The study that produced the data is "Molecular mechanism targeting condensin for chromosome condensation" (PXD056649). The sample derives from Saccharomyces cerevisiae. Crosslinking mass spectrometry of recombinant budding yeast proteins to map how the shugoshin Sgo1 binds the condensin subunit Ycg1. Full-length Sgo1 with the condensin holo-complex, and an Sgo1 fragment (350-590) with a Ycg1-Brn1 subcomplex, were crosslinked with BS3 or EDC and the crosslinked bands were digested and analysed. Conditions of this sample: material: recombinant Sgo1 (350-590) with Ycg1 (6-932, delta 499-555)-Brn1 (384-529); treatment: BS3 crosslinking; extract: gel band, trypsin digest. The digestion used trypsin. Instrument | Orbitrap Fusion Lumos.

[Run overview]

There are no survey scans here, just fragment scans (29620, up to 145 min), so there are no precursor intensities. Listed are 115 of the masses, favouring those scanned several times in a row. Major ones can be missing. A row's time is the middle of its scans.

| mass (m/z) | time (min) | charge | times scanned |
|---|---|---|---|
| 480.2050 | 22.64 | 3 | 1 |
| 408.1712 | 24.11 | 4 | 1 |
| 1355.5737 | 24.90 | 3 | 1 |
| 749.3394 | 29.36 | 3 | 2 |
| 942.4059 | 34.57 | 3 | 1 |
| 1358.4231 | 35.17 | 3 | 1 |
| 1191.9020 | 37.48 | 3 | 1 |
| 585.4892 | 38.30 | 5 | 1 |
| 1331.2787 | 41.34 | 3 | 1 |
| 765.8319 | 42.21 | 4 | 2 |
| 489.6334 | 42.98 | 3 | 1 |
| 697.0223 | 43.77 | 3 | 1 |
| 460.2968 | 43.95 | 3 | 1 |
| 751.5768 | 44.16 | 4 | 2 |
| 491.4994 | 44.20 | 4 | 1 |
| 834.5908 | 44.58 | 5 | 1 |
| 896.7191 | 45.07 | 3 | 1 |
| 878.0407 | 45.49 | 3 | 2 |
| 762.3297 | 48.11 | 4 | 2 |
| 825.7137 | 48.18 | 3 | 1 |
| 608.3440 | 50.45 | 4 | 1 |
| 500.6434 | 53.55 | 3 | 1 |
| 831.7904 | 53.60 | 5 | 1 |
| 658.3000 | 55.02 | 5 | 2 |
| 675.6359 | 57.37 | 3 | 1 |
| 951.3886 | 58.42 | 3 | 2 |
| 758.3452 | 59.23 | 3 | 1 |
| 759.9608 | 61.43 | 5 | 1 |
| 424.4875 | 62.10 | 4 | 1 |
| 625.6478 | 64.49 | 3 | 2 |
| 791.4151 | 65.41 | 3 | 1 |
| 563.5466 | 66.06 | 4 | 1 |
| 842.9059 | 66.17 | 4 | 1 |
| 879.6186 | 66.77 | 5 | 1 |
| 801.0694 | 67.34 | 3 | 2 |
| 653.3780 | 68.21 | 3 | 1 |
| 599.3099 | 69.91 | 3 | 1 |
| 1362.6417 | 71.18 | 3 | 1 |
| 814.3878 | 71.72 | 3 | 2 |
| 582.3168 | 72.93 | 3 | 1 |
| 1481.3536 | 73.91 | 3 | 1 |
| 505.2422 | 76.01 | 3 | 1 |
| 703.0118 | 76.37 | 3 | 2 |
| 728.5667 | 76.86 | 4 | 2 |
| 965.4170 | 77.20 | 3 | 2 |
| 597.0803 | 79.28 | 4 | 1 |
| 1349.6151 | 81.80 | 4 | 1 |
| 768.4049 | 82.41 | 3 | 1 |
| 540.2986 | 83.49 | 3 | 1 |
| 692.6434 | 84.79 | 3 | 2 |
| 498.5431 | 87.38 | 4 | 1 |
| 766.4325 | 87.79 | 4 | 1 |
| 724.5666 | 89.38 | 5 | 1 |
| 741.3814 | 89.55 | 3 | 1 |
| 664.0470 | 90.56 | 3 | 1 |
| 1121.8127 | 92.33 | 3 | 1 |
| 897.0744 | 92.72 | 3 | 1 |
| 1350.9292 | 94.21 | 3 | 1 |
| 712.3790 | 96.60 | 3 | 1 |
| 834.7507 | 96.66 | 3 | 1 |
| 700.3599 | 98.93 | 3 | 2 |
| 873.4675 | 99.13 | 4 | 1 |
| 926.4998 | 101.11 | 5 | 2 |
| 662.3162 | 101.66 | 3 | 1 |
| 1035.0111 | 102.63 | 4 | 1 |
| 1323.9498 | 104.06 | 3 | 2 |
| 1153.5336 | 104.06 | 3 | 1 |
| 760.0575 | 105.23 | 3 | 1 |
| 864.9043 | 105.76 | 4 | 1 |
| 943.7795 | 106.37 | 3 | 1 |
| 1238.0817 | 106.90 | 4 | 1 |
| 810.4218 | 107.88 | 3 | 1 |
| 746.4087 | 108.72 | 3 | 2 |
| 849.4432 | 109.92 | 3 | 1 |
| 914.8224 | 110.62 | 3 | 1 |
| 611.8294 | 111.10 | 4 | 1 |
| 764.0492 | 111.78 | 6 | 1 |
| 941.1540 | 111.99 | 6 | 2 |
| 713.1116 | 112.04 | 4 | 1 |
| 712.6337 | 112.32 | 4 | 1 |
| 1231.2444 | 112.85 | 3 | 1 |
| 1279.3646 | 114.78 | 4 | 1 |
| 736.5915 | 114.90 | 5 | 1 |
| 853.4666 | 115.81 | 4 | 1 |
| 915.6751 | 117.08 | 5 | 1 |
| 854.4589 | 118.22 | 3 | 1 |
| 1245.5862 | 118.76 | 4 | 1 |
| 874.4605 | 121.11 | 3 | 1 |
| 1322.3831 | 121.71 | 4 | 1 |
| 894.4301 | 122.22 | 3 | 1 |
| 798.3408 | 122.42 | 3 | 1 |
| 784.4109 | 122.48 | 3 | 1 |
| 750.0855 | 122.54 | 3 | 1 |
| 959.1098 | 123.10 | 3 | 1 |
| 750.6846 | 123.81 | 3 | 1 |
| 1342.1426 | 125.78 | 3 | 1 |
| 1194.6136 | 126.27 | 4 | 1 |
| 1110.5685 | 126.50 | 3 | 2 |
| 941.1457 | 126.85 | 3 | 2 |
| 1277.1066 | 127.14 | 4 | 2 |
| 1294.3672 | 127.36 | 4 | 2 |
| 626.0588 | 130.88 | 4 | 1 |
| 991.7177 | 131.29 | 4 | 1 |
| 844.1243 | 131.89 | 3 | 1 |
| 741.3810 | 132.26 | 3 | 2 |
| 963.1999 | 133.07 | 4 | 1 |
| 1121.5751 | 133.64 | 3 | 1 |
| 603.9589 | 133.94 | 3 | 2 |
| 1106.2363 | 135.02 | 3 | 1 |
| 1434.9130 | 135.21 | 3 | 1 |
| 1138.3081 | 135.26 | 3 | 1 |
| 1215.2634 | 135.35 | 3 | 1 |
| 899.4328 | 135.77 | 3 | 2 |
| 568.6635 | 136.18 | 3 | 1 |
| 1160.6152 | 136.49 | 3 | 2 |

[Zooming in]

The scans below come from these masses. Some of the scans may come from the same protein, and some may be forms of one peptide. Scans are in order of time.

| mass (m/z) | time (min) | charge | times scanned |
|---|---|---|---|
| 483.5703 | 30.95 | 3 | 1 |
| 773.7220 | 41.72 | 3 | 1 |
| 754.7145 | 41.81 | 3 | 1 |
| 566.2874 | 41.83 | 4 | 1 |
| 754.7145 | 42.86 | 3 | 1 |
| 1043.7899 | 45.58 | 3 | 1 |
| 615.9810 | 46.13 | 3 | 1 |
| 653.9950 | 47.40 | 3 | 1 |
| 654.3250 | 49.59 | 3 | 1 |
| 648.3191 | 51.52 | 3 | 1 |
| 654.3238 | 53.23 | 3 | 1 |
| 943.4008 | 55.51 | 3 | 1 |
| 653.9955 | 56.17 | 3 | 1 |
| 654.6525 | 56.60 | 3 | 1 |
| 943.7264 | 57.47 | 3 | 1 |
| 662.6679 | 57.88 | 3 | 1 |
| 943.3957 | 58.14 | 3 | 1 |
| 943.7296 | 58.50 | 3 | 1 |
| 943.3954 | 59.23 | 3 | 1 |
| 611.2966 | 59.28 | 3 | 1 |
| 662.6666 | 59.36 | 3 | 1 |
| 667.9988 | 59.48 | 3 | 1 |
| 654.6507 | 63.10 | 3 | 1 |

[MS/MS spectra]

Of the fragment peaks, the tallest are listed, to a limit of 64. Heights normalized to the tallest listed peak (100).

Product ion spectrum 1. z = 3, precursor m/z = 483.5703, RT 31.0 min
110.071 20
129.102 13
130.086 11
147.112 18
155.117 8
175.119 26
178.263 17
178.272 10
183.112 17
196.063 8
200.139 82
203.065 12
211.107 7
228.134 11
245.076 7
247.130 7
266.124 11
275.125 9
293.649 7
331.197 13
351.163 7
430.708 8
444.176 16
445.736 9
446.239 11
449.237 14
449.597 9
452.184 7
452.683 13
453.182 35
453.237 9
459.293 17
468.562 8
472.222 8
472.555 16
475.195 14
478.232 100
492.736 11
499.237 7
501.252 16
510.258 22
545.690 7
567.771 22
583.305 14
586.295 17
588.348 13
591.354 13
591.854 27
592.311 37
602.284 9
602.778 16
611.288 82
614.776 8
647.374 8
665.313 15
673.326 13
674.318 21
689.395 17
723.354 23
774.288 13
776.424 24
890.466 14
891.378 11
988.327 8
Ranked matches:
1. NLSDENSTTRPSK	very strong
Labelled peaks: y1-H2O = 129.102; y1-NH3 = 130.086; y1 = 147.112; a2 = 200.139; b2-NH3 = 211.107; b2 = 228.134; y3 = 331.197; y8 2+ = 445.736; y9-H2O 2+ = 501.252; y9 2+ = 510.258; y10 2+ = 567.771; y5 = 588.348; y11-H2O 2+ = 602.284; y11-NH3 2+ = 602.778; y11 2+ = 611.288; y6 = 689.395; y7 = 776.424; y8 = 890.466

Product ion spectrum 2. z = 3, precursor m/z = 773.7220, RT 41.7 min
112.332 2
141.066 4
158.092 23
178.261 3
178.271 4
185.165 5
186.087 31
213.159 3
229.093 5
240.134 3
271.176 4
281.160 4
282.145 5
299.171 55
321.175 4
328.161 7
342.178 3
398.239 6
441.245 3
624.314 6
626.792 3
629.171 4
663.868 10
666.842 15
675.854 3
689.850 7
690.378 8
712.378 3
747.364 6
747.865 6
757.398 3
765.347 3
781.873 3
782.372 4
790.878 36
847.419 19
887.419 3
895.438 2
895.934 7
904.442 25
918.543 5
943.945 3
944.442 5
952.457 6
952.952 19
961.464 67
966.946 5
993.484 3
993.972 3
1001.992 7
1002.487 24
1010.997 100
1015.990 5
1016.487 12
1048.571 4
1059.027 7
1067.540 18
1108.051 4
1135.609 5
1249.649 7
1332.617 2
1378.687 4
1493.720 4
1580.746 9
Ranked matches:
1. NAIVNNLSDENSTTRPSK(+57.02)SSK	moderate
Labelled peaks: a2 = 158.092; int IV-CO = 185.165; b2 = 186.087; int IV = 213.159; int NN = 229.093; a3 = 271.176; b3-H2O = 281.160; b3-NH3 = 282.145; b3 = 299.171; y3 = 321.175; int VNN = 328.161; int NNL = 342.178; b4 = 398.239; int IVNN = 441.245; y12 2+ = 689.850; y6 = 690.378; y13 2+ = 747.364; y13 2+ M+1 = 747.865; y14-H2O 2+ = 781.873; y14-NH3 2+ = 782.372; y14 2+ = 790.878; y15 2+ = 847.419; y16-H2O 2+ = 895.438; y16-NH3 2+ = 895.934; y16 2+ = 904.442; y17-H2O 2+ = 952.457; y17-NH3 2+ = 952.952; y17 2+ = 961.464; y18-H2O 2+ = 1001.992; y18-NH3 2+ = 1002.487; y18 2+ = 1010.997; y9 = 1048.571; y19-NH3 2+ = 1059.027; y19 2+ = 1067.540; y10 = 1135.609; y11 = 1249.649; y12 = 1378.687; y13 = 1493.720; y14 = 1580.746

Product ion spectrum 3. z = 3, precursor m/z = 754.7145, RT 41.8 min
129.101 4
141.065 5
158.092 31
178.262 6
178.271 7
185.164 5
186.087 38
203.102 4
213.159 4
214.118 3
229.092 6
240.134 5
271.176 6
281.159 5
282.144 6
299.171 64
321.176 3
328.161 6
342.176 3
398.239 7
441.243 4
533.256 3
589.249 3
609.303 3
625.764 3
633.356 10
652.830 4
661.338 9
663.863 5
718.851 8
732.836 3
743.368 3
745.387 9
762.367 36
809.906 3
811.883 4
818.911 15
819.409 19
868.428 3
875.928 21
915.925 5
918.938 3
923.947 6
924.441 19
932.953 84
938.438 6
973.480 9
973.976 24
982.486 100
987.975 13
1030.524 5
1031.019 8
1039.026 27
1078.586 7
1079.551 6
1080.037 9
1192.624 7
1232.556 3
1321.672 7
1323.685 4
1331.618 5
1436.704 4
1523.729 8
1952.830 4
Ranked matches:
1. NAIVNNLSDENSTTRPSKSSK	very strong
Labelled peaks: y1-H2O = 129.101; a2 = 158.092; int IV-CO = 185.164; b2 = 186.087; int TT = 203.102; int IV = 213.159; int VN = 214.118; int NN = 229.092; a3 = 271.176; b3-H2O = 281.159; b3-NH3 = 282.144; b3 = 299.171; y3 = 321.176; int VNN = 328.161; int NNL = 342.176; b4 = 398.239; int IVNN = 441.243; b6-NH3 = 609.303; y6 = 633.356; y12-NH3 2+ = 652.830; y12 2+ = 661.338; y13 2+ = 718.851; y14 2+ = 762.367; y15-H2O 2+ = 809.906; y15 2+ = 818.911; y15 2+ M+1 = 819.409; y16 2+ = 875.928; y17-H2O 2+ = 923.947; b9-NH3 = 924.441; y17 2+ = 932.953; y18-H2O 2+ = 973.480; y18-NH3 2+ = 973.976; y18 2+ = 982.486; y19-NH3 2+ = 1030.524; y19-NH3 2+ M+1 = 1031.019; y19 2+ = 1039.026; y10 = 1078.586; y11 = 1192.624; y12 = 1321.672; y13 = 1436.704; y14 = 1523.729

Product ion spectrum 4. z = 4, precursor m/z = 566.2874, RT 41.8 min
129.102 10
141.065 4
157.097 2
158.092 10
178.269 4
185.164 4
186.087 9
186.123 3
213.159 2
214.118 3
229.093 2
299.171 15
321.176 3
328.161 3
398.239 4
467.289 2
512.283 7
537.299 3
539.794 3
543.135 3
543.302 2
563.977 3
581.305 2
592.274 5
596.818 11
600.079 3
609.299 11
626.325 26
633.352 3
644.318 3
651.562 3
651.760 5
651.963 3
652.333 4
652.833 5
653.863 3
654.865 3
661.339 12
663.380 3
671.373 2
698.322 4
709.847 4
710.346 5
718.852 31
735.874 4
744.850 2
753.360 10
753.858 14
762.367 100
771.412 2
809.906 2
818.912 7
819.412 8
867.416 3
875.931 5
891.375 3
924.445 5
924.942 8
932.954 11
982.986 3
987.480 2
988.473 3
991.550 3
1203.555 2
The same neutral mass as scan 3, in a different charge state and at about the same time. Recurring here: that scan's y3, y6, y12 2+, y13 2+, y14 2+, y15 2+, y16 2+ and y17 2+.
Ranked matches:
1. NAIVNNLSDENSTTRPSKSSK	very strong
Labelled peaks: y1-H2O = 129.102; a2 = 158.092; int IV-CO = 185.164; b2 = 186.087; int VN-CO = 186.123; int IV = 213.159; int VN = 214.118; int NN = 229.093; b3 = 299.171; y3 = 321.176; int VNN = 328.161; b4 = 398.239; b5 = 512.283; y10 2+ = 539.794; y11 2+ = 596.818; b6-NH3 = 609.299; b6 = 626.325; y6 = 633.352; y12-H2O 2+ = 652.333; y12-H2O 2+ M+1 = 652.833; y12 2+ = 661.339; y13-H2O 2+ = 709.847; y13-H2O 2+ M+1 = 710.346; y13 2+ = 718.852; y14-H2O 2+ = 753.360; y14-NH3 2+ = 753.858; y14 2+ = 762.367; y15-H2O 2+ = 809.906; y15 2+ = 818.912; y15 2+ M+1 = 819.412; y16-NH3 2+ = 867.416; y16 2+ = 875.931; b9-NH3 = 924.445; y17 2+ = 932.954; y9 = 991.550

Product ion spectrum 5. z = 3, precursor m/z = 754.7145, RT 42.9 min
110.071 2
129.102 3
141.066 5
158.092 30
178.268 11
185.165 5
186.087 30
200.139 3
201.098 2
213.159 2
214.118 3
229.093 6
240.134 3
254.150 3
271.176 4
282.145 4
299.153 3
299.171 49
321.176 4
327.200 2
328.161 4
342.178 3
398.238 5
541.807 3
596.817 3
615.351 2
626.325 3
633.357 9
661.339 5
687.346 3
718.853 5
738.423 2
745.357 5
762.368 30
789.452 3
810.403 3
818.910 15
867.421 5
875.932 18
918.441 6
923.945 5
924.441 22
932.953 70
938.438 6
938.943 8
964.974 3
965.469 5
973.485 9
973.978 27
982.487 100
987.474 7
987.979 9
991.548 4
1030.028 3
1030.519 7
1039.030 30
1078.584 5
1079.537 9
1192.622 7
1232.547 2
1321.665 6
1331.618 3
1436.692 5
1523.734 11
The same precursor as scan 3. Recurring here: that scan's y13 2+, y14, y14 2+, y15 2+, y16 2+, y17 2+, y18 2+ and y19 2+.
Ranked matches:
1. NAIVNNLSDENSTTRPSKSSK	very strong
Labelled peaks: y1-H2O = 129.102; a2 = 158.092; int IV-CO = 185.165; b2 = 186.087; int NN-CO = 201.098; int IV = 213.159; int VN = 214.118; int NN = 229.093; a3 = 271.176; b3-NH3 = 282.145; b3 = 299.171; y3 = 321.176; int IVN = 327.200; int VNN = 328.161; int NNL = 342.178; b4 = 398.238; y11 2+ = 596.817; y6-H2O = 615.351; b6 = 626.325; y6 = 633.357; y12 2+ = 661.339; y13 2+ = 718.853; y14 2+ = 762.368; y7 = 789.452; y15-NH3 2+ = 810.403; y15 2+ = 818.910; y16-NH3 2+ = 867.421; y16 2+ = 875.932; y17-H2O 2+ = 923.945; b9-NH3 = 924.441; y17 2+ = 932.953; y18-H2O 2+ = 973.485; y18-NH3 2+ = 973.978; y18 2+ = 982.487; y9 = 991.548; y19-H2O 2+ = 1030.028; y19-NH3 2+ = 1030.519; y19 2+ = 1039.030; y10 = 1078.584; y11 = 1192.622; y12 = 1321.665; y13 = 1436.692; y14 = 1523.734

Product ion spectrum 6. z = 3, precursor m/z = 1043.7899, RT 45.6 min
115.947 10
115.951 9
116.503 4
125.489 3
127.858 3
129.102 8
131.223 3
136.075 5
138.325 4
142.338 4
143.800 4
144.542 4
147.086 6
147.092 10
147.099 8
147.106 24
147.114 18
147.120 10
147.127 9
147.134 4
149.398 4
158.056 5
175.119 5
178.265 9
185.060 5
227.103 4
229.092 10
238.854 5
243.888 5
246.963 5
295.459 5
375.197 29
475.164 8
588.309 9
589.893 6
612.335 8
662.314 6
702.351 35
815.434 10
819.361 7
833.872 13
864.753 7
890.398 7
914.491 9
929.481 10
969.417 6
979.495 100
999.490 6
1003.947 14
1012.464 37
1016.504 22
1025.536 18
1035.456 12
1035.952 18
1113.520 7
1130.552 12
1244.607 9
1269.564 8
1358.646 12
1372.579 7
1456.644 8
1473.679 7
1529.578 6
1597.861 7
Ranked matches:
1. SSKGTSNNNNNYNNFDNNNSNINNVNNK	strong
Labelled peaks: y1-H2O = 129.102; immonium Y = 136.075; y1 = 147.114; y3 = 375.197; y5 = 588.309; b7 = 662.314; y6 = 702.351; y7 = 815.434; b9 = 890.398; y8 = 929.481; y9-NH3 = 999.490; y9 = 1016.504; y10-NH3 = 1113.520; y10 = 1130.552; y11 = 1244.607; y12 = 1358.646; y13-NH3 = 1456.644; y13 = 1473.679

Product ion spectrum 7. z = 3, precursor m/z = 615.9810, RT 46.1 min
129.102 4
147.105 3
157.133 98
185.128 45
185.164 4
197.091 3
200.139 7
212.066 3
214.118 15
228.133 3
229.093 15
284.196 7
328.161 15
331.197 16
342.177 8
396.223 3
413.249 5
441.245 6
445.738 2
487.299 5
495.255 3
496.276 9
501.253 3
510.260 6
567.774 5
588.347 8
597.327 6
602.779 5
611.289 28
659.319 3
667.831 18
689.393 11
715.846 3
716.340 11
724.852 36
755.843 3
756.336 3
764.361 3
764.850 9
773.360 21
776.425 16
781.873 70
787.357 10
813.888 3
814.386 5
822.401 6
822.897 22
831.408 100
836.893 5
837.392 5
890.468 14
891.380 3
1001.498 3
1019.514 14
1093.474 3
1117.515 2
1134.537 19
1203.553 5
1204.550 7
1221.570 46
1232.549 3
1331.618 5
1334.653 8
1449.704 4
Relative to scan 1, the neutral mass is about 397.23 Da heavier. The peaks in common include that scan's y5, y6, y7, y8, y8 2+, y9 2+, y10 2+ and y11 2+.
Ranked matches:
1. AIVNNLSDENSTTRPSK	very strong
Labelled peaks: y1-H2O = 129.102; a2 = 157.133; b2 = 185.128; int NL-CO = 200.139; int VN = 214.118; int NL = 228.133; int NN = 229.093; b3 = 284.196; int VNN = 328.161; y3 = 331.197; int NNL = 342.177; int IVNN = 441.245; y8 2+ = 445.738; y4 = 487.299; b5-NH3 = 495.255; y9-H2O 2+ = 501.253; y9 2+ = 510.260; y10 2+ = 567.774; y5 = 588.347; y11-NH3 2+ = 602.779; y11 2+ = 611.289; y12-NH3 2+ = 659.319; y12 2+ = 667.831; y6 = 689.393; y13-H2O 2+ = 715.846; y13-NH3 2+ = 716.340; y13 2+ = 724.852; y14-NH3 2+ = 773.360; y7 = 776.425; y14 2+ = 781.873; y15-H2O 2+ = 822.401; y15-NH3 2+ = 822.897; y15 2+ = 831.408; y8 = 890.468; y9-H2O = 1001.498; y9 = 1019.514; y10-NH3 = 1117.515; y10 = 1134.537; y11-H2O = 1203.553; y11-NH3 = 1204.550; y11 = 1221.570; y12 = 1334.653

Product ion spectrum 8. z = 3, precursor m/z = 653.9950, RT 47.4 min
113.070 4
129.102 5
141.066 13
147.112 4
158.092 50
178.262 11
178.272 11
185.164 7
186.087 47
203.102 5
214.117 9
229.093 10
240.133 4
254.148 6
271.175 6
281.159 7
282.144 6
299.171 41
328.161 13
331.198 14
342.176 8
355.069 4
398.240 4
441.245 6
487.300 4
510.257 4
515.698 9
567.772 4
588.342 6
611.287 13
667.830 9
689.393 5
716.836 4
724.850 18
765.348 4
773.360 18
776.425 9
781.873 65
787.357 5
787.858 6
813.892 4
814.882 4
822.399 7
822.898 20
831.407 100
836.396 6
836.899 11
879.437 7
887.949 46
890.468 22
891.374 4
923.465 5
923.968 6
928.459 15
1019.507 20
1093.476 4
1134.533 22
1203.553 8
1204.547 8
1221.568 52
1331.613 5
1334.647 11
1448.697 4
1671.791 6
Relative to scan 7, this peptide measures about 114.04 Da heavier. The peaks in common include that scan's y10 2+, y11, y11 2+, y12, y12 2+, y13 2+, y14 2+ and y15 2+. Moved by the same mass: scan 7's b2 to 299.171 (b3 here), b3 to 398.240 (b4 here).
Ranked matches:
1. NAIVNNLSDENSTTRPSK	very strong
Labelled peaks: y1-H2O = 129.102; y1 = 147.112; a2 = 158.092; b2 = 186.087; int TT = 203.102; int VN = 214.117; int NN = 229.093; a3 = 271.175; b3-H2O = 281.159; b3-NH3 = 282.144; b3 = 299.171; int VNN = 328.161; y3 = 331.198; int NNL = 342.176; b4 = 398.240; int IVNN = 441.245; y4 = 487.300; y9 2+ = 510.257; y10 2+ = 567.772; y5 = 588.342; y11 2+ = 611.287; y12 2+ = 667.830; y6 = 689.393; y13 2+ = 724.850; y14-NH3 2+ = 773.360; y7 = 776.425; y14 2+ = 781.873; y15-H2O 2+ = 822.399; y15-NH3 2+ = 822.898; y15 2+ = 831.407; y16-NH3 2+ = 879.437; y16 2+ = 887.949; y8 = 890.468; y17 2+ = 923.465; y17 2+ M+1 = 923.968; y9 = 1019.507; y10 = 1134.533; y11-H2O = 1203.553; y11-NH3 = 1204.547; y11 = 1221.568; y12 = 1334.647; y13 = 1448.697

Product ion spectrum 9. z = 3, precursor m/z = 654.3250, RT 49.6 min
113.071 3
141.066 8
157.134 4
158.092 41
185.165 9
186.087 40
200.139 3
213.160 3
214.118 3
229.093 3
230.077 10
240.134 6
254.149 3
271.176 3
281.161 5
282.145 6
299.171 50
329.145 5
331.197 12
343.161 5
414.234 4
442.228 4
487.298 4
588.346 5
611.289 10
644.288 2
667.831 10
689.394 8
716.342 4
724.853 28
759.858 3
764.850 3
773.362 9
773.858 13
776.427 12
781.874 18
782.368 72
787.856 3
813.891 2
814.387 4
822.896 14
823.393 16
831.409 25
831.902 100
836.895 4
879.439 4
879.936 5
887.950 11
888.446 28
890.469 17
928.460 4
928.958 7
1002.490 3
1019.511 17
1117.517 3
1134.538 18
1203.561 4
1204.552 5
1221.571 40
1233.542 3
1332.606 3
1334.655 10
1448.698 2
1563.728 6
Against scan 8, the neutral mass is about 0.99 Da heavier. Recurring here: that scan's y9, y10, y11, y11 2+, y12, y12 2+, y13 and y13 2+. Shifted by that mass, divided by the ion's charge: scan 8's y14 2+ to 782.368, y15 2+ to 831.902, y16 2+ to 888.446.
Ranked matches:
1. NAIVN(+0.98)NLSDENSTTRPSK	very strong
Labelled peaks: a2 = 158.092; int IV-CO = 185.165; b2 = 186.087; int IV = 213.160; int N(+0.98)N = 230.077; a3 = 271.176; b3-H2O = 281.161; b3-NH3 = 282.145; b3 = 299.171; int VN(+0.98)N = 329.145; y3 = 331.197; int N(+0.98)NL = 343.161; int IVN(+0.98)N = 442.228; y4 = 487.298; y5 = 588.346; y11 2+ = 611.289; y12 2+ = 667.831; y6 = 689.394; y13-NH3 2+ = 716.342; y13 2+ = 724.853; y14-H2O 2+ = 773.362; y14-NH3 2+ = 773.858; y7 = 776.427; y14 2+ = 782.368; y15-H2O 2+ = 822.896; y15-NH3 2+ = 823.393; y15 2+ = 831.902; y16-H2O 2+ = 879.439; y16-NH3 2+ = 879.936; y16 2+ = 888.446; y8 = 890.469; y9-NH3 = 1002.490; y9 = 1019.511; y10-NH3 = 1117.517; y10 = 1134.538; y11-H2O = 1203.561; y11-NH3 = 1204.552; y11 = 1221.571; y12 = 1334.655; y13 = 1448.698; y14 = 1563.728

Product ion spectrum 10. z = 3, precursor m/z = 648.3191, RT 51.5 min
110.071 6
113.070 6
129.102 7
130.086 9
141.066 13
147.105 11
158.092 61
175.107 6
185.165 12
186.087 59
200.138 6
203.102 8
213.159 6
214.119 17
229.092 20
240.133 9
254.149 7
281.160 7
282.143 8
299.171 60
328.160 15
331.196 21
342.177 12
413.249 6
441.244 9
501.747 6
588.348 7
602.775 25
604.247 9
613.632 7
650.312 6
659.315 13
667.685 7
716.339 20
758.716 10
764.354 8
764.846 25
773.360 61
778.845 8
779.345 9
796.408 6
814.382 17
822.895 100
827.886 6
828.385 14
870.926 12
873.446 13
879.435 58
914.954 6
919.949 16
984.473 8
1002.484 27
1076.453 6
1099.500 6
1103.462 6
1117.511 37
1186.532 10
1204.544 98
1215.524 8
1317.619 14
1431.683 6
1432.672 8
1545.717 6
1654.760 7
Compared with scan 8, this peptide measures about 17.03 Da lighter. The peaks in common include that scan's b2, b3, y3 and y5. Shifted by that mass, divided by the ion's charge: that scan's y8 to 873.446, y9 to 1002.484, y9 2+ to 501.747, y10 to 1117.511, y11 to 1204.544.
Ranked matches:
1. NAIVNNLSDEN(-17.03)STTRPSK	moderate
Labelled peaks: y1-H2O = 129.102; y1-NH3 = 130.086; a2 = 158.092; int TT-CO = 175.107; int IV-CO = 185.165; b2 = 186.087; int TT = 203.102; int IV = 213.159; int VN = 214.119; int NN = 229.092; b3-H2O = 281.160; b3-NH3 = 282.143; b3 = 299.171; int VNN = 328.160; y3 = 331.196; int NNL = 342.177; int IVNN = 441.244; y9 2+ = 501.747; y5 = 588.348; y11 2+ = 602.775; y12-H2O 2+ = 650.312; y12 2+ = 659.315; y13 2+ = 716.339; y14-H2O 2+ = 764.354; y14-NH3 2+ = 764.846; y14 2+ = 773.360; y15-NH3 2+ = 814.382; y15 2+ = 822.895; y16-NH3 2+ = 870.926; y8 = 873.446; y16 2+ = 879.435; y17 2+ = 914.954; y9-H2O = 984.473; y9 = 1002.484; y10-H2O = 1099.500; y10 = 1117.511; y11-H2O = 1186.532; y11 = 1204.544; y12 = 1317.619; y14 = 1545.717

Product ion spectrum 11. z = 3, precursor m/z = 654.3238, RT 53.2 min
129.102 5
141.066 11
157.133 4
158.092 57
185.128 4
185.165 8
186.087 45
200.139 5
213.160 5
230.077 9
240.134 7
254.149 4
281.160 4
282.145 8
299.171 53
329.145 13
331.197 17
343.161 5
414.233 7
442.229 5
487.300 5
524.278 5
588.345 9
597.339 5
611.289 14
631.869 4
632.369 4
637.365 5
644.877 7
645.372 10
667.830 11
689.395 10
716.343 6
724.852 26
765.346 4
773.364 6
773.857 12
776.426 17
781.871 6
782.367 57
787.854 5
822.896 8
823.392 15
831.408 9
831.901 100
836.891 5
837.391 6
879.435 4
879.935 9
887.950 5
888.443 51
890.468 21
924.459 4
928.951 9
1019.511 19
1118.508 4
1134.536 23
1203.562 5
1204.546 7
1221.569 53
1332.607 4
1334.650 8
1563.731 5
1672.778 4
The same precursor as scan 9, but 4 min later. Recurring here: scan 9's y11 2+, y12, y12 2+, y13 2+, y14, y14 2+, y15 2+ and y16 2+.
Ranked matches:
1. NAIVN(+0.98)NLSDENSTTRPSK	very strong
Labelled peaks: y1-H2O = 129.102; int AI-CO = 157.133; a2 = 158.092; int AI = 185.128; int IV-CO = 185.165; b2 = 186.087; int IV = 213.160; int N(+0.98)N = 230.077; b3-H2O = 281.160; b3-NH3 = 282.145; b3 = 299.171; int VN(+0.98)N = 329.145; y3 = 331.197; int N(+0.98)NL = 343.161; int IVN(+0.98)N = 442.229; y4 = 487.300; y5 = 588.345; y11 2+ = 611.289; y12 2+ = 667.830; y6 = 689.395; y13-NH3 2+ = 716.343; y13 2+ = 724.852; y14-H2O 2+ = 773.364; y14-NH3 2+ = 773.857; y7 = 776.426; y14 2+ = 782.367; y15-H2O 2+ = 822.896; y15-NH3 2+ = 823.392; y15 2+ = 831.901; y16-H2O 2+ = 879.435; y16-NH3 2+ = 879.935; y16 2+ = 888.443; y8 = 890.468; y9 = 1019.511; y10 = 1134.536; y11-H2O = 1203.562; y11-NH3 = 1204.546; y11 = 1221.569; y12 = 1334.650; y14 = 1563.731

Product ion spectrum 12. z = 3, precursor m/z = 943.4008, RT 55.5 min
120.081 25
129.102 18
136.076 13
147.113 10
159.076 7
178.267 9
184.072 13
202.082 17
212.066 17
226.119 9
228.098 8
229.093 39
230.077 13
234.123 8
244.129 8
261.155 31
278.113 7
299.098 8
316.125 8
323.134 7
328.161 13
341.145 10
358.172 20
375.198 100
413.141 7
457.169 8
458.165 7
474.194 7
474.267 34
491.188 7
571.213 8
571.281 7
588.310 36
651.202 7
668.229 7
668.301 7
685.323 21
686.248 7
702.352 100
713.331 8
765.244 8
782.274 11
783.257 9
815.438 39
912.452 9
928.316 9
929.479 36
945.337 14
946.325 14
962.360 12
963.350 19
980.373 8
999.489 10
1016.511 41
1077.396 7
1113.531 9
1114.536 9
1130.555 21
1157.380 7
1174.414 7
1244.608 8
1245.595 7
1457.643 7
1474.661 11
Ranked matches:
1. GTSNNNN(+0.98)NYNNFDNNNSNINNVNNK	weak
2. GTSNNN(+0.98)NNYNNFDNNNSNINNVNNK	very weak
3. GTSNNNNN(+0.98)YNNFDNNNSNINNVNNK	very weak
Labelled peaks (first sequence): immonium F = 120.081; y1-H2O = 129.102; immonium Y = 136.076; y1 = 147.113; b2 = 159.076; int SN-H2O = 184.072; int SN = 202.082; b3-H2O = 228.098; int NN = 229.093; int NN(+0.98) = 230.077; y2-NH3 = 244.129; y2 = 261.155; int NY = 278.113; int SNN = 316.125; int NNV = 328.161; y3-NH3 = 358.172; y3 = 375.198; b5-NH3 = 457.169; int NNNN(+0.98) = 458.165; b5 = 474.194; y4 = 474.267; int NNFD = 491.188; b6-NH3 = 571.213; y5-NH3 = 571.281; y5 = 588.310; y6-NH3 = 685.323; y6 = 702.352; y7 = 815.438; y8-NH3 = 912.452; y8 = 929.479; b9-H2O = 962.360; b9-NH3 = 963.350; b9 = 980.373; y9-NH3 = 999.489; y9 = 1016.511; b10-NH3 = 1077.396; y10-NH3 = 1113.531; y10-NH3 M+1 = 1114.536; y10 = 1130.555; y11 = 1244.608

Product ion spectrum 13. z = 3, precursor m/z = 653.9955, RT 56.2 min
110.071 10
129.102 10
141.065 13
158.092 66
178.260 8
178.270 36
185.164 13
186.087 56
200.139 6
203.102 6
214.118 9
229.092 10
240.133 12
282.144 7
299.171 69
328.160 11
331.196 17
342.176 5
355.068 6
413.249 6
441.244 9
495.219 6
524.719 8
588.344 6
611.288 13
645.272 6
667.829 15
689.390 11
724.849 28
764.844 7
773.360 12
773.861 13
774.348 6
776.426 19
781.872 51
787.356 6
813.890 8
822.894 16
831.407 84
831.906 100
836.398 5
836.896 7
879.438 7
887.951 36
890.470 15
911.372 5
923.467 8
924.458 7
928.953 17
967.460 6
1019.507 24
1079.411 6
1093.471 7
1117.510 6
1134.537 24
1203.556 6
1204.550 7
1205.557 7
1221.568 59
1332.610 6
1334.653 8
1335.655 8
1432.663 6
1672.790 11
The same precursor as scan 8, but 9 min later. Recurring here: that scan's y11 2+, y12, y12 2+, y13 2+, y14 2+, y15 2+, y16 2+ and y17 2+.
Ranked matches:
1. NAIVNNLSDENSTTRPSK	very strong
Labelled peaks: y1-H2O = 129.102; a2 = 158.092; b2 = 186.087; int TT = 203.102; int VN = 214.118; int NN = 229.092; b3-NH3 = 282.144; b3 = 299.171; int VNN = 328.160; y3 = 331.196; int NNL = 342.176; int IVNN = 441.244; y5 = 588.344; y11 2+ = 611.288; y12 2+ = 667.829; y6 = 689.390; y13 2+ = 724.849; y14-NH3 2+ = 773.360; y14-NH3 2+ M+1 = 773.861; y7 = 776.426; y14 2+ = 781.872; y15-NH3 2+ = 822.894; y15 2+ = 831.407; y15 2+ M+1 = 831.906; y16-NH3 2+ = 879.438; y16 2+ = 887.951; y8 = 890.470; y17 2+ = 923.467; y9 = 1019.507; y10-NH3 = 1117.510; y10 = 1134.537; y11-H2O = 1203.556; y11-NH3 = 1204.550; y11-NH3 M+1 = 1205.557; y11 = 1221.568; y12 = 1334.653; y12 M+1 = 1335.655

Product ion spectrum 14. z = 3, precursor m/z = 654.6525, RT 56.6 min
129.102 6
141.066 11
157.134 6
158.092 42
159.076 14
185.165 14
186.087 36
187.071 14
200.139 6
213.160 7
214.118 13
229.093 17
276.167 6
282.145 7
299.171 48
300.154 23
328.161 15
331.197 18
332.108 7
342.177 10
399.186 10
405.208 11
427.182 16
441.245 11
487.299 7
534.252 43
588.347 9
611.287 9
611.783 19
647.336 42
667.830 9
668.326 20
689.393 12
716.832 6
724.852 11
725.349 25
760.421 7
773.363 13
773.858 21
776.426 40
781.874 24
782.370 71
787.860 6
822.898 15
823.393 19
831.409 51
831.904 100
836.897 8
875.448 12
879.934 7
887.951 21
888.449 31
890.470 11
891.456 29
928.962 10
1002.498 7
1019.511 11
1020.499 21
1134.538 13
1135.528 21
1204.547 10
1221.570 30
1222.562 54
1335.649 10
Against scan 9, this peptide measures about 0.98 Da heavier. Recurring here: that scan's y3, y4, y5, y6, y7, y14 2+, y15 2+ and y16 2+. Shifted by that mass: that scan's b2 to 187.071, b3 to 300.154, y8 to 891.456, y9 to 1020.499, y10 to 1135.528.
Ranked matches:
1. N(+0.98)AIVNNLSDEN(+0.98)STTRPSK	moderate
2. NAIVNNLSDEN(+0.98)STTRPSK isolated at M+1	very weak
Labelled peaks (first sequence): y1-H2O = 129.102; a2 = 159.076; int IV-CO = 185.165; b2 = 187.071; int IV = 213.160; int VN = 214.118; int NN = 229.093; b3-H2O = 282.145; b3 = 300.154; int VNN = 328.161; y3 = 331.197; int SDE = 332.108; int NNL = 342.177; int IVNN = 441.245; y4 = 487.299; y5 = 588.347; y11 2+ = 611.783; y12 2+ = 668.326; y6 = 689.393; y13-NH3 2+ = 716.832; y13 2+ = 725.349; y14-H2O 2+ = 773.363; y14-NH3 2+ = 773.858; y7 = 776.426; y14 2+ = 782.370; y15-H2O 2+ = 822.898; y15-NH3 2+ = 823.393; y15 2+ = 831.904; y16-NH3 2+ = 879.934; y16 2+ = 888.449; y8 = 891.456; y9-H2O = 1002.498; y9 = 1020.499; y10 = 1135.528; y11-H2O = 1204.547; y11 = 1222.562; y12 = 1335.649

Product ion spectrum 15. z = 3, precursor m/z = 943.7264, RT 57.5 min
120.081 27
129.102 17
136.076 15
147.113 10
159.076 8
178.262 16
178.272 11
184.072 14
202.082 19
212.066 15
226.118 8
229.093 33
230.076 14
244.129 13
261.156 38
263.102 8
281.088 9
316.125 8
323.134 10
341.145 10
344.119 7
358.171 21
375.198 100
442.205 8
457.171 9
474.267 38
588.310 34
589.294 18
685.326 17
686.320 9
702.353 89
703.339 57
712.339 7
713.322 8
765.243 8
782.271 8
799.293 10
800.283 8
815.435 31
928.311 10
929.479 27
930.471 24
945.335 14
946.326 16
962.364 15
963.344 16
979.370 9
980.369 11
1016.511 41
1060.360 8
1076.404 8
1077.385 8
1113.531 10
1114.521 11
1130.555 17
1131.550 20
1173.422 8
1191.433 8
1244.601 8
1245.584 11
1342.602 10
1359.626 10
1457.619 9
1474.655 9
Ranked matches:
1. GTSNNNN(+0.98)NYNNFDNN(+0.98)NSNINNVNNK	very weak
2. GTSNNN(+0.98)NNYNNFDNN(+0.98)NSNINNVNNK	very weak
3. GTSNNNN(+0.98)NYNNFDNNN(+0.98)SNINNVNNK	very weak
4. GTSNNN(+0.98)NNYNNFDNNN(+0.98)SNINNVNNK	very weak
Labelled peaks (first sequence): immonium F = 120.081; y1-H2O = 129.102; immonium Y = 136.076; y1 = 147.113; b2 = 159.076; int SN-H2O = 184.072; int SN = 202.082; int NN = 229.093; int NN(+0.98) = 230.076; y2-NH3 = 244.129; y2 = 261.156; int FD = 263.102; int SNN = 316.125; int NNN(+0.98) = 344.119; y3-NH3 = 358.171; y3 = 375.198; int NNVN = 442.205; b5-NH3 = 457.171; y4 = 474.267; y5 = 588.310; y6-NH3 = 685.326; y6 = 702.353; b8-H2O = 799.293; b8-NH3 = 800.283; y7 = 815.435; y8 = 929.479; b9-H2O = 962.364; b9-NH3 = 963.344; b9 = 980.369; y9 = 1016.511; b10-H2O = 1076.404; b10-NH3 = 1077.385; y10-NH3 = 1113.531; y10 = 1130.555; y10 M+1 = 1131.550; b11-NH3 = 1191.433; y11 = 1245.584; y12-NH3 = 1342.602; y12 = 1359.626; y13-NH3 = 1457.619; y13 = 1474.655

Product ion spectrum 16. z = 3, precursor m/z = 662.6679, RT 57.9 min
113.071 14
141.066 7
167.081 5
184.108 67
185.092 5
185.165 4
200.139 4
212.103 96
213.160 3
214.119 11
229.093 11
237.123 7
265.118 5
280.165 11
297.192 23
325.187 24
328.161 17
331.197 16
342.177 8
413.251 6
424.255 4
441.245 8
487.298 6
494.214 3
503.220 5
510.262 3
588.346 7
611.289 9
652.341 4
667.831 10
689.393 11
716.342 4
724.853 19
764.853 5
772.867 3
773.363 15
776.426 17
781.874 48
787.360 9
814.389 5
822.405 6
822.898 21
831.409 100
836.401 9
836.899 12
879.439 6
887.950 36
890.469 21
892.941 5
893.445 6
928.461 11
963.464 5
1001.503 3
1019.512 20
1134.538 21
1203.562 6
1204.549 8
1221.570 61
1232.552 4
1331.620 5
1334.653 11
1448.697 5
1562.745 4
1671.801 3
Compared with scan 13, the neutral mass is about 26.02 Da heavier. Recurring here: that scan's y11, y11 2+, y12, y12 2+, y13 2+, y14 2+, y15 2+ and y16 2+. Moved by the same mass: that scan's b2 to 212.103, b3 to 325.187.
Ranked matches:
1. (+26.02)-NAIVNNLSDENSTTRPSK	strong
Labelled peaks: a1 = 113.071; b1 = 141.066; int PS-H2O = 167.081; a2 = 184.108; int PS = 185.092; int IV-CO = 185.165; b2 = 212.103; int IV = 213.160; int VN = 214.119; int NN = 229.093; a3 = 297.192; b3 = 325.187; int VNN = 328.161; y3 = 331.197; int NNL = 342.177; b4 = 424.255; int IVNN = 441.245; y4 = 487.298; y9 2+ = 510.262; y5 = 588.346; y11 2+ = 611.289; b6 = 652.341; y12 2+ = 667.831; y6 = 689.393; y13-NH3 2+ = 716.342; y13 2+ = 724.853; y14-H2O 2+ = 772.867; y14-NH3 2+ = 773.363; y7 = 776.426; y14 2+ = 781.874; y15-H2O 2+ = 822.405; y15-NH3 2+ = 822.898; y15 2+ = 831.409; y16-NH3 2+ = 879.439; y16 2+ = 887.950; y8 = 890.469; y9-H2O = 1001.503; y9 = 1019.512; y10 = 1134.538; y11-H2O = 1203.562; y11-NH3 = 1204.549; y11 = 1221.570; y12 = 1334.653; y13 = 1448.697; y14 = 1562.745

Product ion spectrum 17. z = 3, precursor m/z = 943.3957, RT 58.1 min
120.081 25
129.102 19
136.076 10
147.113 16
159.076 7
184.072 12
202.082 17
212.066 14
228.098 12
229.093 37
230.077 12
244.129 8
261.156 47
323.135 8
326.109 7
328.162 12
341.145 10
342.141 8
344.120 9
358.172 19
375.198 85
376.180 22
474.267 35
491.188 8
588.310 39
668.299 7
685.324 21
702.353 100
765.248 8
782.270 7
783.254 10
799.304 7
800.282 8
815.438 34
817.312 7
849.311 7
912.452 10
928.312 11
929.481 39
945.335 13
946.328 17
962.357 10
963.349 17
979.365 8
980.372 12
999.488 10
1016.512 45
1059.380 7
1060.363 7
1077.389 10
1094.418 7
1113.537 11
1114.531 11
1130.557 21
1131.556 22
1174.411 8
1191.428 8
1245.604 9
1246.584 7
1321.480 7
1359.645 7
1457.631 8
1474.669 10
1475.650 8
Ranked matches:
1. GTSNNN(+0.98)NNYNNFDNNNSNINNVNNK	very weak
2. GTSNN(+0.98)NNNYNNFDNNNSNINNVNNK	very weak
3. GTSNNNN(+0.98)NYNNFDNNNSNINNVNNK	very weak
4. GTSNNNNN(+0.98)YNNFDNNNSNINNVNNK	very weak
Labelled peaks (first sequence): immonium F = 120.081; y1-H2O = 129.102; immonium Y = 136.076; y1 = 147.113; b2 = 159.076; int SN-H2O = 184.072; int SN = 202.082; b3-H2O = 228.098; int NN = 229.093; int NN(+0.98) = 230.077; y2-NH3 = 244.129; y2 = 261.156; int NNV = 328.162; b4-H2O = 342.141; int NNN(+0.98) = 344.120; y3-NH3 = 358.172; y3 = 375.198; y4 = 474.267; int NNFD = 491.188; y5 = 588.310; y6-NH3 = 685.324; y6 = 702.353; b8-H2O = 799.304; b8-NH3 = 800.282; y7 = 815.438; b8 = 817.312; y8-NH3 = 912.452; y8 = 929.481; b9-H2O = 962.357; b9-NH3 = 963.349; b9 = 980.372; y9-NH3 = 999.488; y9 = 1016.512; b10-NH3 = 1077.389; b10 = 1094.418; y10-NH3 = 1113.537; y10 = 1130.557; y10 M+1 = 1131.556; b11-NH3 = 1191.428

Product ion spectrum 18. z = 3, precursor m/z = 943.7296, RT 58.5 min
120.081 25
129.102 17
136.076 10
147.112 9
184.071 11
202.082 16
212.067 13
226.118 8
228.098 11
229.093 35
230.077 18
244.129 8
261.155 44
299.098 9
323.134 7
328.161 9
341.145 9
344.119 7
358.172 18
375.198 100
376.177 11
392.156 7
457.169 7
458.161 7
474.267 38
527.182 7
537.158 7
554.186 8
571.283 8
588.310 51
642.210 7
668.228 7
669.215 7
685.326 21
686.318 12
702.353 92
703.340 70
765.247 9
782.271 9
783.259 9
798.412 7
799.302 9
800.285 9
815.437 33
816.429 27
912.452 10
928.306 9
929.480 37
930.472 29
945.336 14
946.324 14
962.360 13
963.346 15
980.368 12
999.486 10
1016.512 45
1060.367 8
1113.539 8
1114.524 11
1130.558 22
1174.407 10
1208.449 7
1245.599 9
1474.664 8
Ranked matches:
1. GTSNNN(+0.98)NNYNNFDNN(+0.98)NSNINNVNNK	very weak
2. GTSNNNN(+0.98)NYNNFDNN(+0.98)NSNINNVNNK	very weak
3. GTSNNN(+0.98)NNYNNFDN(+0.98)NNSNINNVNNK	very weak
4. GTSNNNN(+0.98)NYNNFDN(+0.98)NNSNINNVNNK	very weak
Labelled peaks (first sequence): immonium F = 120.081; y1-H2O = 129.102; immonium Y = 136.076; y1 = 147.112; int SN-H2O = 184.071; int SN = 202.082; b3-H2O = 228.098; int NN = 229.093; int NN(+0.98) = 230.077; y2-NH3 = 244.129; y2 = 261.155; int NNV = 328.161; int NNN(+0.98) = 344.119; y3-NH3 = 358.172; y3 = 375.198; int NNY = 392.156; b5-NH3 = 457.169; int NNN(+0.98)N = 458.161; y4 = 474.267; y5-NH3 = 571.283; y5 = 588.310; y6-NH3 = 685.326; y6 = 702.353; y7-NH3 = 798.412; b8-H2O = 799.302; b8-NH3 = 800.285; y7 = 815.437; y8-NH3 = 912.452; y8 = 929.480; b9-H2O = 962.360; b9-NH3 = 963.346; b9 = 980.368; y9-NH3 = 999.486; y9 = 1016.512; y10 = 1130.558; b11 = 1208.449; y13 = 1474.664

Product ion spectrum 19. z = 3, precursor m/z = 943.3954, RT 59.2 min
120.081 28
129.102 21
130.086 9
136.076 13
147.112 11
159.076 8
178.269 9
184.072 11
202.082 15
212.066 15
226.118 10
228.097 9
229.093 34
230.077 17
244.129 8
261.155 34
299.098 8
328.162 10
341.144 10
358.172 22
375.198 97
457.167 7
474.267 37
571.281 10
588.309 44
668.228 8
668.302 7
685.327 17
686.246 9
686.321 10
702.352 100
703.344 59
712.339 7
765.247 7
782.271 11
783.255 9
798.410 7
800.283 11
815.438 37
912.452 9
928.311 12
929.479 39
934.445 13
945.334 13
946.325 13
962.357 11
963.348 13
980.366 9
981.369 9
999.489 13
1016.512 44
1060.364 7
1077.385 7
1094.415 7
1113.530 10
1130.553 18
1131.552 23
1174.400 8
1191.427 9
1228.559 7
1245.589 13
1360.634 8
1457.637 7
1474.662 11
Ranked matches:
1. GTSNNN(+0.98)NNYNNFDNNNSNINNVNNK	very weak
2. GTSNNNN(+0.98)NYNNFDNNNSNINNVNNK	very weak
3. GTSNN(+0.98)NNNYNNFDNNNSNINNVNNK	very weak
4. GTSN(+0.98)NNNNYNNFDNNNSNINNVNNK	very weak
Labelled peaks (first sequence): immonium F = 120.081; y1-H2O = 129.102; y1-NH3 = 130.086; immonium Y = 136.076; y1 = 147.112; b2 = 159.076; int SN-H2O = 184.072; int SN = 202.082; b3-H2O = 228.097; int NN = 229.093; int NN(+0.98) = 230.077; y2-NH3 = 244.129; y2 = 261.155; int NNV = 328.162; y3-NH3 = 358.172; y3 = 375.198; b5-NH3 = 457.167; y4 = 474.267; y5-NH3 = 571.281; y5 = 588.309; y6-NH3 = 685.327; y6 = 702.352; y7-NH3 = 798.410; b8-NH3 = 800.283; y7 = 815.438; y8-NH3 = 912.452; y8 = 929.479; b9-H2O = 962.357; b9-NH3 = 963.348; b9 = 980.366; b9 M+1 = 981.369; y9-NH3 = 999.489; y9 = 1016.512; b10-NH3 = 1077.385; b10 = 1094.415; y10-NH3 = 1113.530; y10 = 1130.553; y10 M+1 = 1131.552; b11-NH3 = 1191.427

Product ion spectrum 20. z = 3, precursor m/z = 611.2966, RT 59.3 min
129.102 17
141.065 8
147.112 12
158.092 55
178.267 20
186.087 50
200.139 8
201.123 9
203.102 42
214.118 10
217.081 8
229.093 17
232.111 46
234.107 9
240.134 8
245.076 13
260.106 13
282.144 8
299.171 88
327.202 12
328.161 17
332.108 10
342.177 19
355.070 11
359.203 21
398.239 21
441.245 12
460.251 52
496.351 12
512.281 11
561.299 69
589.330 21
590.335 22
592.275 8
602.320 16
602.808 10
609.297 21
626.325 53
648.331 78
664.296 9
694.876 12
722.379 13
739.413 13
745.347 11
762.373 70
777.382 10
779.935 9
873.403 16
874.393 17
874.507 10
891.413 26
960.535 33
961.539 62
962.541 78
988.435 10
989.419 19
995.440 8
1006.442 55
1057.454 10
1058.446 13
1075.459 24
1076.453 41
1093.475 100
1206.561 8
Against scan 8, the neutral mass is about 128.10 Da lighter. The peaks in common include that scan's b2, b3 and b4. Shifted by that mass: that scan's y3 to 203.102 (y2 here), y4 to 359.203 (y3 here), y5 to 460.251 (y4 here), y6 to 561.299 (y5 here), y7 to 648.331 (y6 here).
Ranked matches:
1. NAIVNNLSDENSTTRPS	very strong
Labelled peaks: a2 = 158.092; b2 = 186.087; int LS = 201.123; y2 = 203.102; int VN = 214.118; int DE-CO = 217.081; int NN = 229.093; int DE = 245.076; b3-NH3 = 282.144; b3 = 299.171; int IVN = 327.202; int VNN = 328.161; int SDE = 332.108; y3-NH3 = 342.177; y3 = 359.203; b4 = 398.239; int IVNN = 441.245; y4 = 460.251; b5 = 512.281; y5 = 561.299; b6-NH3 = 609.297; b6 = 626.325; y6 = 648.331; b7-NH3 = 722.379; b7 = 739.413; y7-NH3 = 745.347; y7 = 762.373; y8-H2O = 873.403; y8-NH3 = 874.393; y8 = 891.413; y9-H2O = 988.435; y9-NH3 = 989.419; y9 = 1006.442; y10-H2O = 1075.459; y10-NH3 = 1076.453; y10 = 1093.475; y11 = 1206.561

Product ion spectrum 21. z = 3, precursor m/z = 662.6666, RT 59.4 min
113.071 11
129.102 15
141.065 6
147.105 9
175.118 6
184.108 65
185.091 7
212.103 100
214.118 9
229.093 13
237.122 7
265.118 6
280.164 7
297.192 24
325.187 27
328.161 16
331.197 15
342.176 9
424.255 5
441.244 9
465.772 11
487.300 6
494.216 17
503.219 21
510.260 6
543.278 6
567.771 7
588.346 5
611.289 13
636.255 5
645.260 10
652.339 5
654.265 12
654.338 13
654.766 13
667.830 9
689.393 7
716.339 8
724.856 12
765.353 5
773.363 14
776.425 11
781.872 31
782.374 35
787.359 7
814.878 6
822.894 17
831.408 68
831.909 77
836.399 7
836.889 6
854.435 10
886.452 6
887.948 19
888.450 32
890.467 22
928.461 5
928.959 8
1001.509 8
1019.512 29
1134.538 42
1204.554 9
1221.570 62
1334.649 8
The same precursor as scan 16. Recurring here: scan 16's y11, y11 2+, y12, y12 2+, y13 2+, y14 2+, y15 2+ and y16 2+.
Ranked matches:
1. (+26.02)-NAIVNNLSDENSTTRPSK	strong
Labelled peaks: a1 = 113.071; y1-H2O = 129.102; b1 = 141.065; a2 = 184.108; int PS = 185.091; b2 = 212.103; int VN = 214.118; int NN = 229.093; a3 = 297.192; b3 = 325.187; int VNN = 328.161; y3 = 331.197; int NNL = 342.176; b4 = 424.255; int IVNN = 441.244; y4 = 487.300; y9 2+ = 510.260; y10 2+ = 567.771; y5 = 588.346; y11 2+ = 611.289; b6 = 652.339; y12 2+ = 667.830; y6 = 689.393; y13-NH3 2+ = 716.339; y13 2+ = 724.856; y14-NH3 2+ = 773.363; y7 = 776.425; y14 2+ = 781.872; y14 2+ M+1 = 782.374; y15-NH3 2+ = 822.894; y15 2+ = 831.408; y15 2+ M+1 = 831.909; y16 2+ = 887.948; y16 2+ M+1 = 888.450; y8 = 890.467; y9-H2O = 1001.509; y9 = 1019.512; y10 = 1134.538; y11-NH3 = 1204.554; y11 = 1221.570; y12 = 1334.649

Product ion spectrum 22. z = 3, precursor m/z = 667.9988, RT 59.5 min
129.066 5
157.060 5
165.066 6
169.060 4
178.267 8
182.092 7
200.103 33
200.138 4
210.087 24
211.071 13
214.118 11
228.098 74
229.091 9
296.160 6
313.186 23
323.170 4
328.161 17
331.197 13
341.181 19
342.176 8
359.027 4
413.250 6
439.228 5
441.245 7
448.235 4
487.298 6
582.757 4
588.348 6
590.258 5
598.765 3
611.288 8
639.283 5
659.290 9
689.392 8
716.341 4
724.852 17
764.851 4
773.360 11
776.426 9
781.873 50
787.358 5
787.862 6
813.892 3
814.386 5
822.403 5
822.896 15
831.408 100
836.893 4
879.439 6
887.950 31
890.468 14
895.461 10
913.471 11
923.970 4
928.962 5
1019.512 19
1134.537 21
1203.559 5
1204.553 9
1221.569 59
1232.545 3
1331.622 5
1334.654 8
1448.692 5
Compared with scan 13, this peptide measures about 42.01 Da heavier. Shared peaks include scan 13's y10, y11, y11 2+, y12, y13 2+, y14 2+, y15 2+ and y16 2+. Shifted by that mass: that scan's b2 to 228.098, b3 to 341.181.
Ranked matches:
1. (+42.01)-NAIVNNLSDENSTTRPSK	strong
Labelled peaks: a1 = 129.066; b1 = 157.060; a2 = 200.103; b2-H2O = 210.087; b2-NH3 = 211.071; int VN = 214.118; b2 = 228.098; int NN = 229.091; a3 = 313.186; b3-H2O = 323.170; int VNN = 328.161; y3 = 331.197; b3 = 341.181; int NNL = 342.176; int IVNN = 441.245; y4 = 487.298; y5 = 588.348; y11 2+ = 611.288; y6 = 689.392; y13-NH3 2+ = 716.341; y13 2+ = 724.852; y14-NH3 2+ = 773.360; y7 = 776.426; y14 2+ = 781.873; y15-H2O 2+ = 822.403; y15-NH3 2+ = 822.896; y15 2+ = 831.408; y16-NH3 2+ = 879.439; y16 2+ = 887.950; y8 = 890.468; y9 = 1019.512; y10 = 1134.537; y11-H2O = 1203.559; y11-NH3 = 1204.553; y11 = 1221.569; y12 = 1334.654; y13 = 1448.692

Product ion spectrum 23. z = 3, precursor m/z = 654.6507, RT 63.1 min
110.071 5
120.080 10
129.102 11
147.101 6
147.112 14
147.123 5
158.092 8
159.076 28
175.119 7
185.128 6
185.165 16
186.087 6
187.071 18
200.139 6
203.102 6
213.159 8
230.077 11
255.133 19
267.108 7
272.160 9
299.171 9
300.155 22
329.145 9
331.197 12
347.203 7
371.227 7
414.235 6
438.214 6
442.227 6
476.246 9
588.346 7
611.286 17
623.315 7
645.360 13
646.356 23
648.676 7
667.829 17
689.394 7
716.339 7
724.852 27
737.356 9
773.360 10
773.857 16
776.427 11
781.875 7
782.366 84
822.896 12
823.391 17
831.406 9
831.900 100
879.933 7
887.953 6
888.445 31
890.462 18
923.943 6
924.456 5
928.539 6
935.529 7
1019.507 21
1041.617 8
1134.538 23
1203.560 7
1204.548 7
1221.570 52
Against scan 9, the neutral mass is about 0.98 Da heavier. Recurring here: that scan's y10, y11, y11 2+, y12 2+, y13 2+, y14 2+, y15 2+ and y16 2+. Shifted by that mass: that scan's b2 to 187.071, b3 to 300.155.
Ranked matches:
1. N(+0.98)AIVN(+0.98)NLSDENSTTRPSK	strong
Labelled peaks: y1-H2O = 129.102; y1 = 147.112; a2 = 159.076; int AI = 185.128; int IV-CO = 185.165; b2 = 187.071; int TT = 203.102; int IV = 213.159; int N(+0.98)N = 230.077; a3 = 272.160; b3 = 300.155; int VN(+0.98)N = 329.145; y3 = 331.197; int IVN(+0.98)N = 442.227; y5 = 588.346; y11 2+ = 611.286; y12 2+ = 667.829; y6 = 689.394; y13-NH3 2+ = 716.339; y13 2+ = 724.852; y14-H2O 2+ = 773.360; y14-NH3 2+ = 773.857; y7 = 776.427; y14 2+ = 782.366; y15-H2O 2+ = 822.896; y15-NH3 2+ = 823.391; y15 2+ = 831.900; y16-NH3 2+ = 879.933; y16 2+ = 888.445; y8 = 890.462; y9 = 1019.507; y10 = 1134.538; y11-H2O = 1203.560; y11-NH3 = 1204.548; y11 = 1221.570

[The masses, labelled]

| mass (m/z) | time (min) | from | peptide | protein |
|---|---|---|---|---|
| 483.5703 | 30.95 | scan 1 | NLSDENSTTRPSK | SGO1 |
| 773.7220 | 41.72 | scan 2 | NAIVNNLSDENSTTRPSK(+57.02)SSK (uncertain) | SGO1, if the peptide is right |
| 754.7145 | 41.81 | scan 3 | NAIVNNLSDENSTTRPSKSSK | SGO1 |
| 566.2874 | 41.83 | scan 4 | NAIVNNLSDENSTTRPSKSSK | SGO1 |
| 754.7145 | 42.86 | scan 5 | NAIVNNLSDENSTTRPSKSSK | SGO1 |
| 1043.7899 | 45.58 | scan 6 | SSKGTSNNNNNYNNFDNNNSNINNVNNK | SGO1 |
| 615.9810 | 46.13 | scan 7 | AIVNNLSDENSTTRPSK | SGO1 |
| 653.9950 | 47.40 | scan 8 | NAIVNNLSDENSTTRPSK | SGO1 |
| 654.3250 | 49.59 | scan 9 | NAIVN(+0.98)NLSDENSTTRPSK | SGO1 |
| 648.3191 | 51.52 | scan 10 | NAIVNNLSDEN(-17.03)STTRPSK (uncertain) | SGO1, if the peptide is right |
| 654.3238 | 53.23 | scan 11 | NAIVN(+0.98)NLSDENSTTRPSK | SGO1 |
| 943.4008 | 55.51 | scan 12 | GTSNNNN(+0.98)NYNNFDNNNSNINNVNNK (site uncertain) | SGO1 |
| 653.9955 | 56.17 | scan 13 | NAIVNNLSDENSTTRPSK | SGO1 |
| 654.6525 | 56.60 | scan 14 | N(+0.98)AIVNNLSDEN(+0.98)STTRPSK (uncertain) | SGO1 |
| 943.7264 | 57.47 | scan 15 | GTSNNNN(+0.98)NYNNFDNN(+0.98)NSNINNVNNK (only a guess) | SGO1, if the peptide is right |
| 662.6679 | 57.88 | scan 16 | (+26.02)-NAIVNNLSDENSTTRPSK | SGO1 |
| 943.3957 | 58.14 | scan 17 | GTSNNN(+0.98)NNYNNFDNNNSNINNVNNK (site uncertain) | SGO1 |
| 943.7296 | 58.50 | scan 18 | GTSNNN(+0.98)NNYNNFDNN(+0.98)NSNINNVNNK (only a guess) | SGO1, if the peptide is right |
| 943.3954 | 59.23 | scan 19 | GTSNNN(+0.98)NNYNNFDNNNSNINNVNNK (site uncertain) | SGO1 |
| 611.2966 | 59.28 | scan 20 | NAIVNNLSDENSTTRPS | SGO1 |
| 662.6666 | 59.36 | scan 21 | (+26.02)-NAIVNNLSDENSTTRPSK | SGO1 |
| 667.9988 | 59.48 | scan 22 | (+42.01)-NAIVNNLSDENSTTRPSK | SGO1 |
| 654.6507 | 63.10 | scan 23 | N(+0.98)AIVN(+0.98)NLSDENSTTRPSK | SGO1 |

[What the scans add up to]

- Scans 1, 3, 4, 5, 6, 7, 8, 9, 11, 12, 13, 14, 16, 17, 19, 20, 21, 22 and 23: 7 peptides of Shugoshin (SGO1, Q08490). These scans cover residues 511-556 of its 590 residues. Scans 2, 10, 15 and 18 may belong here too.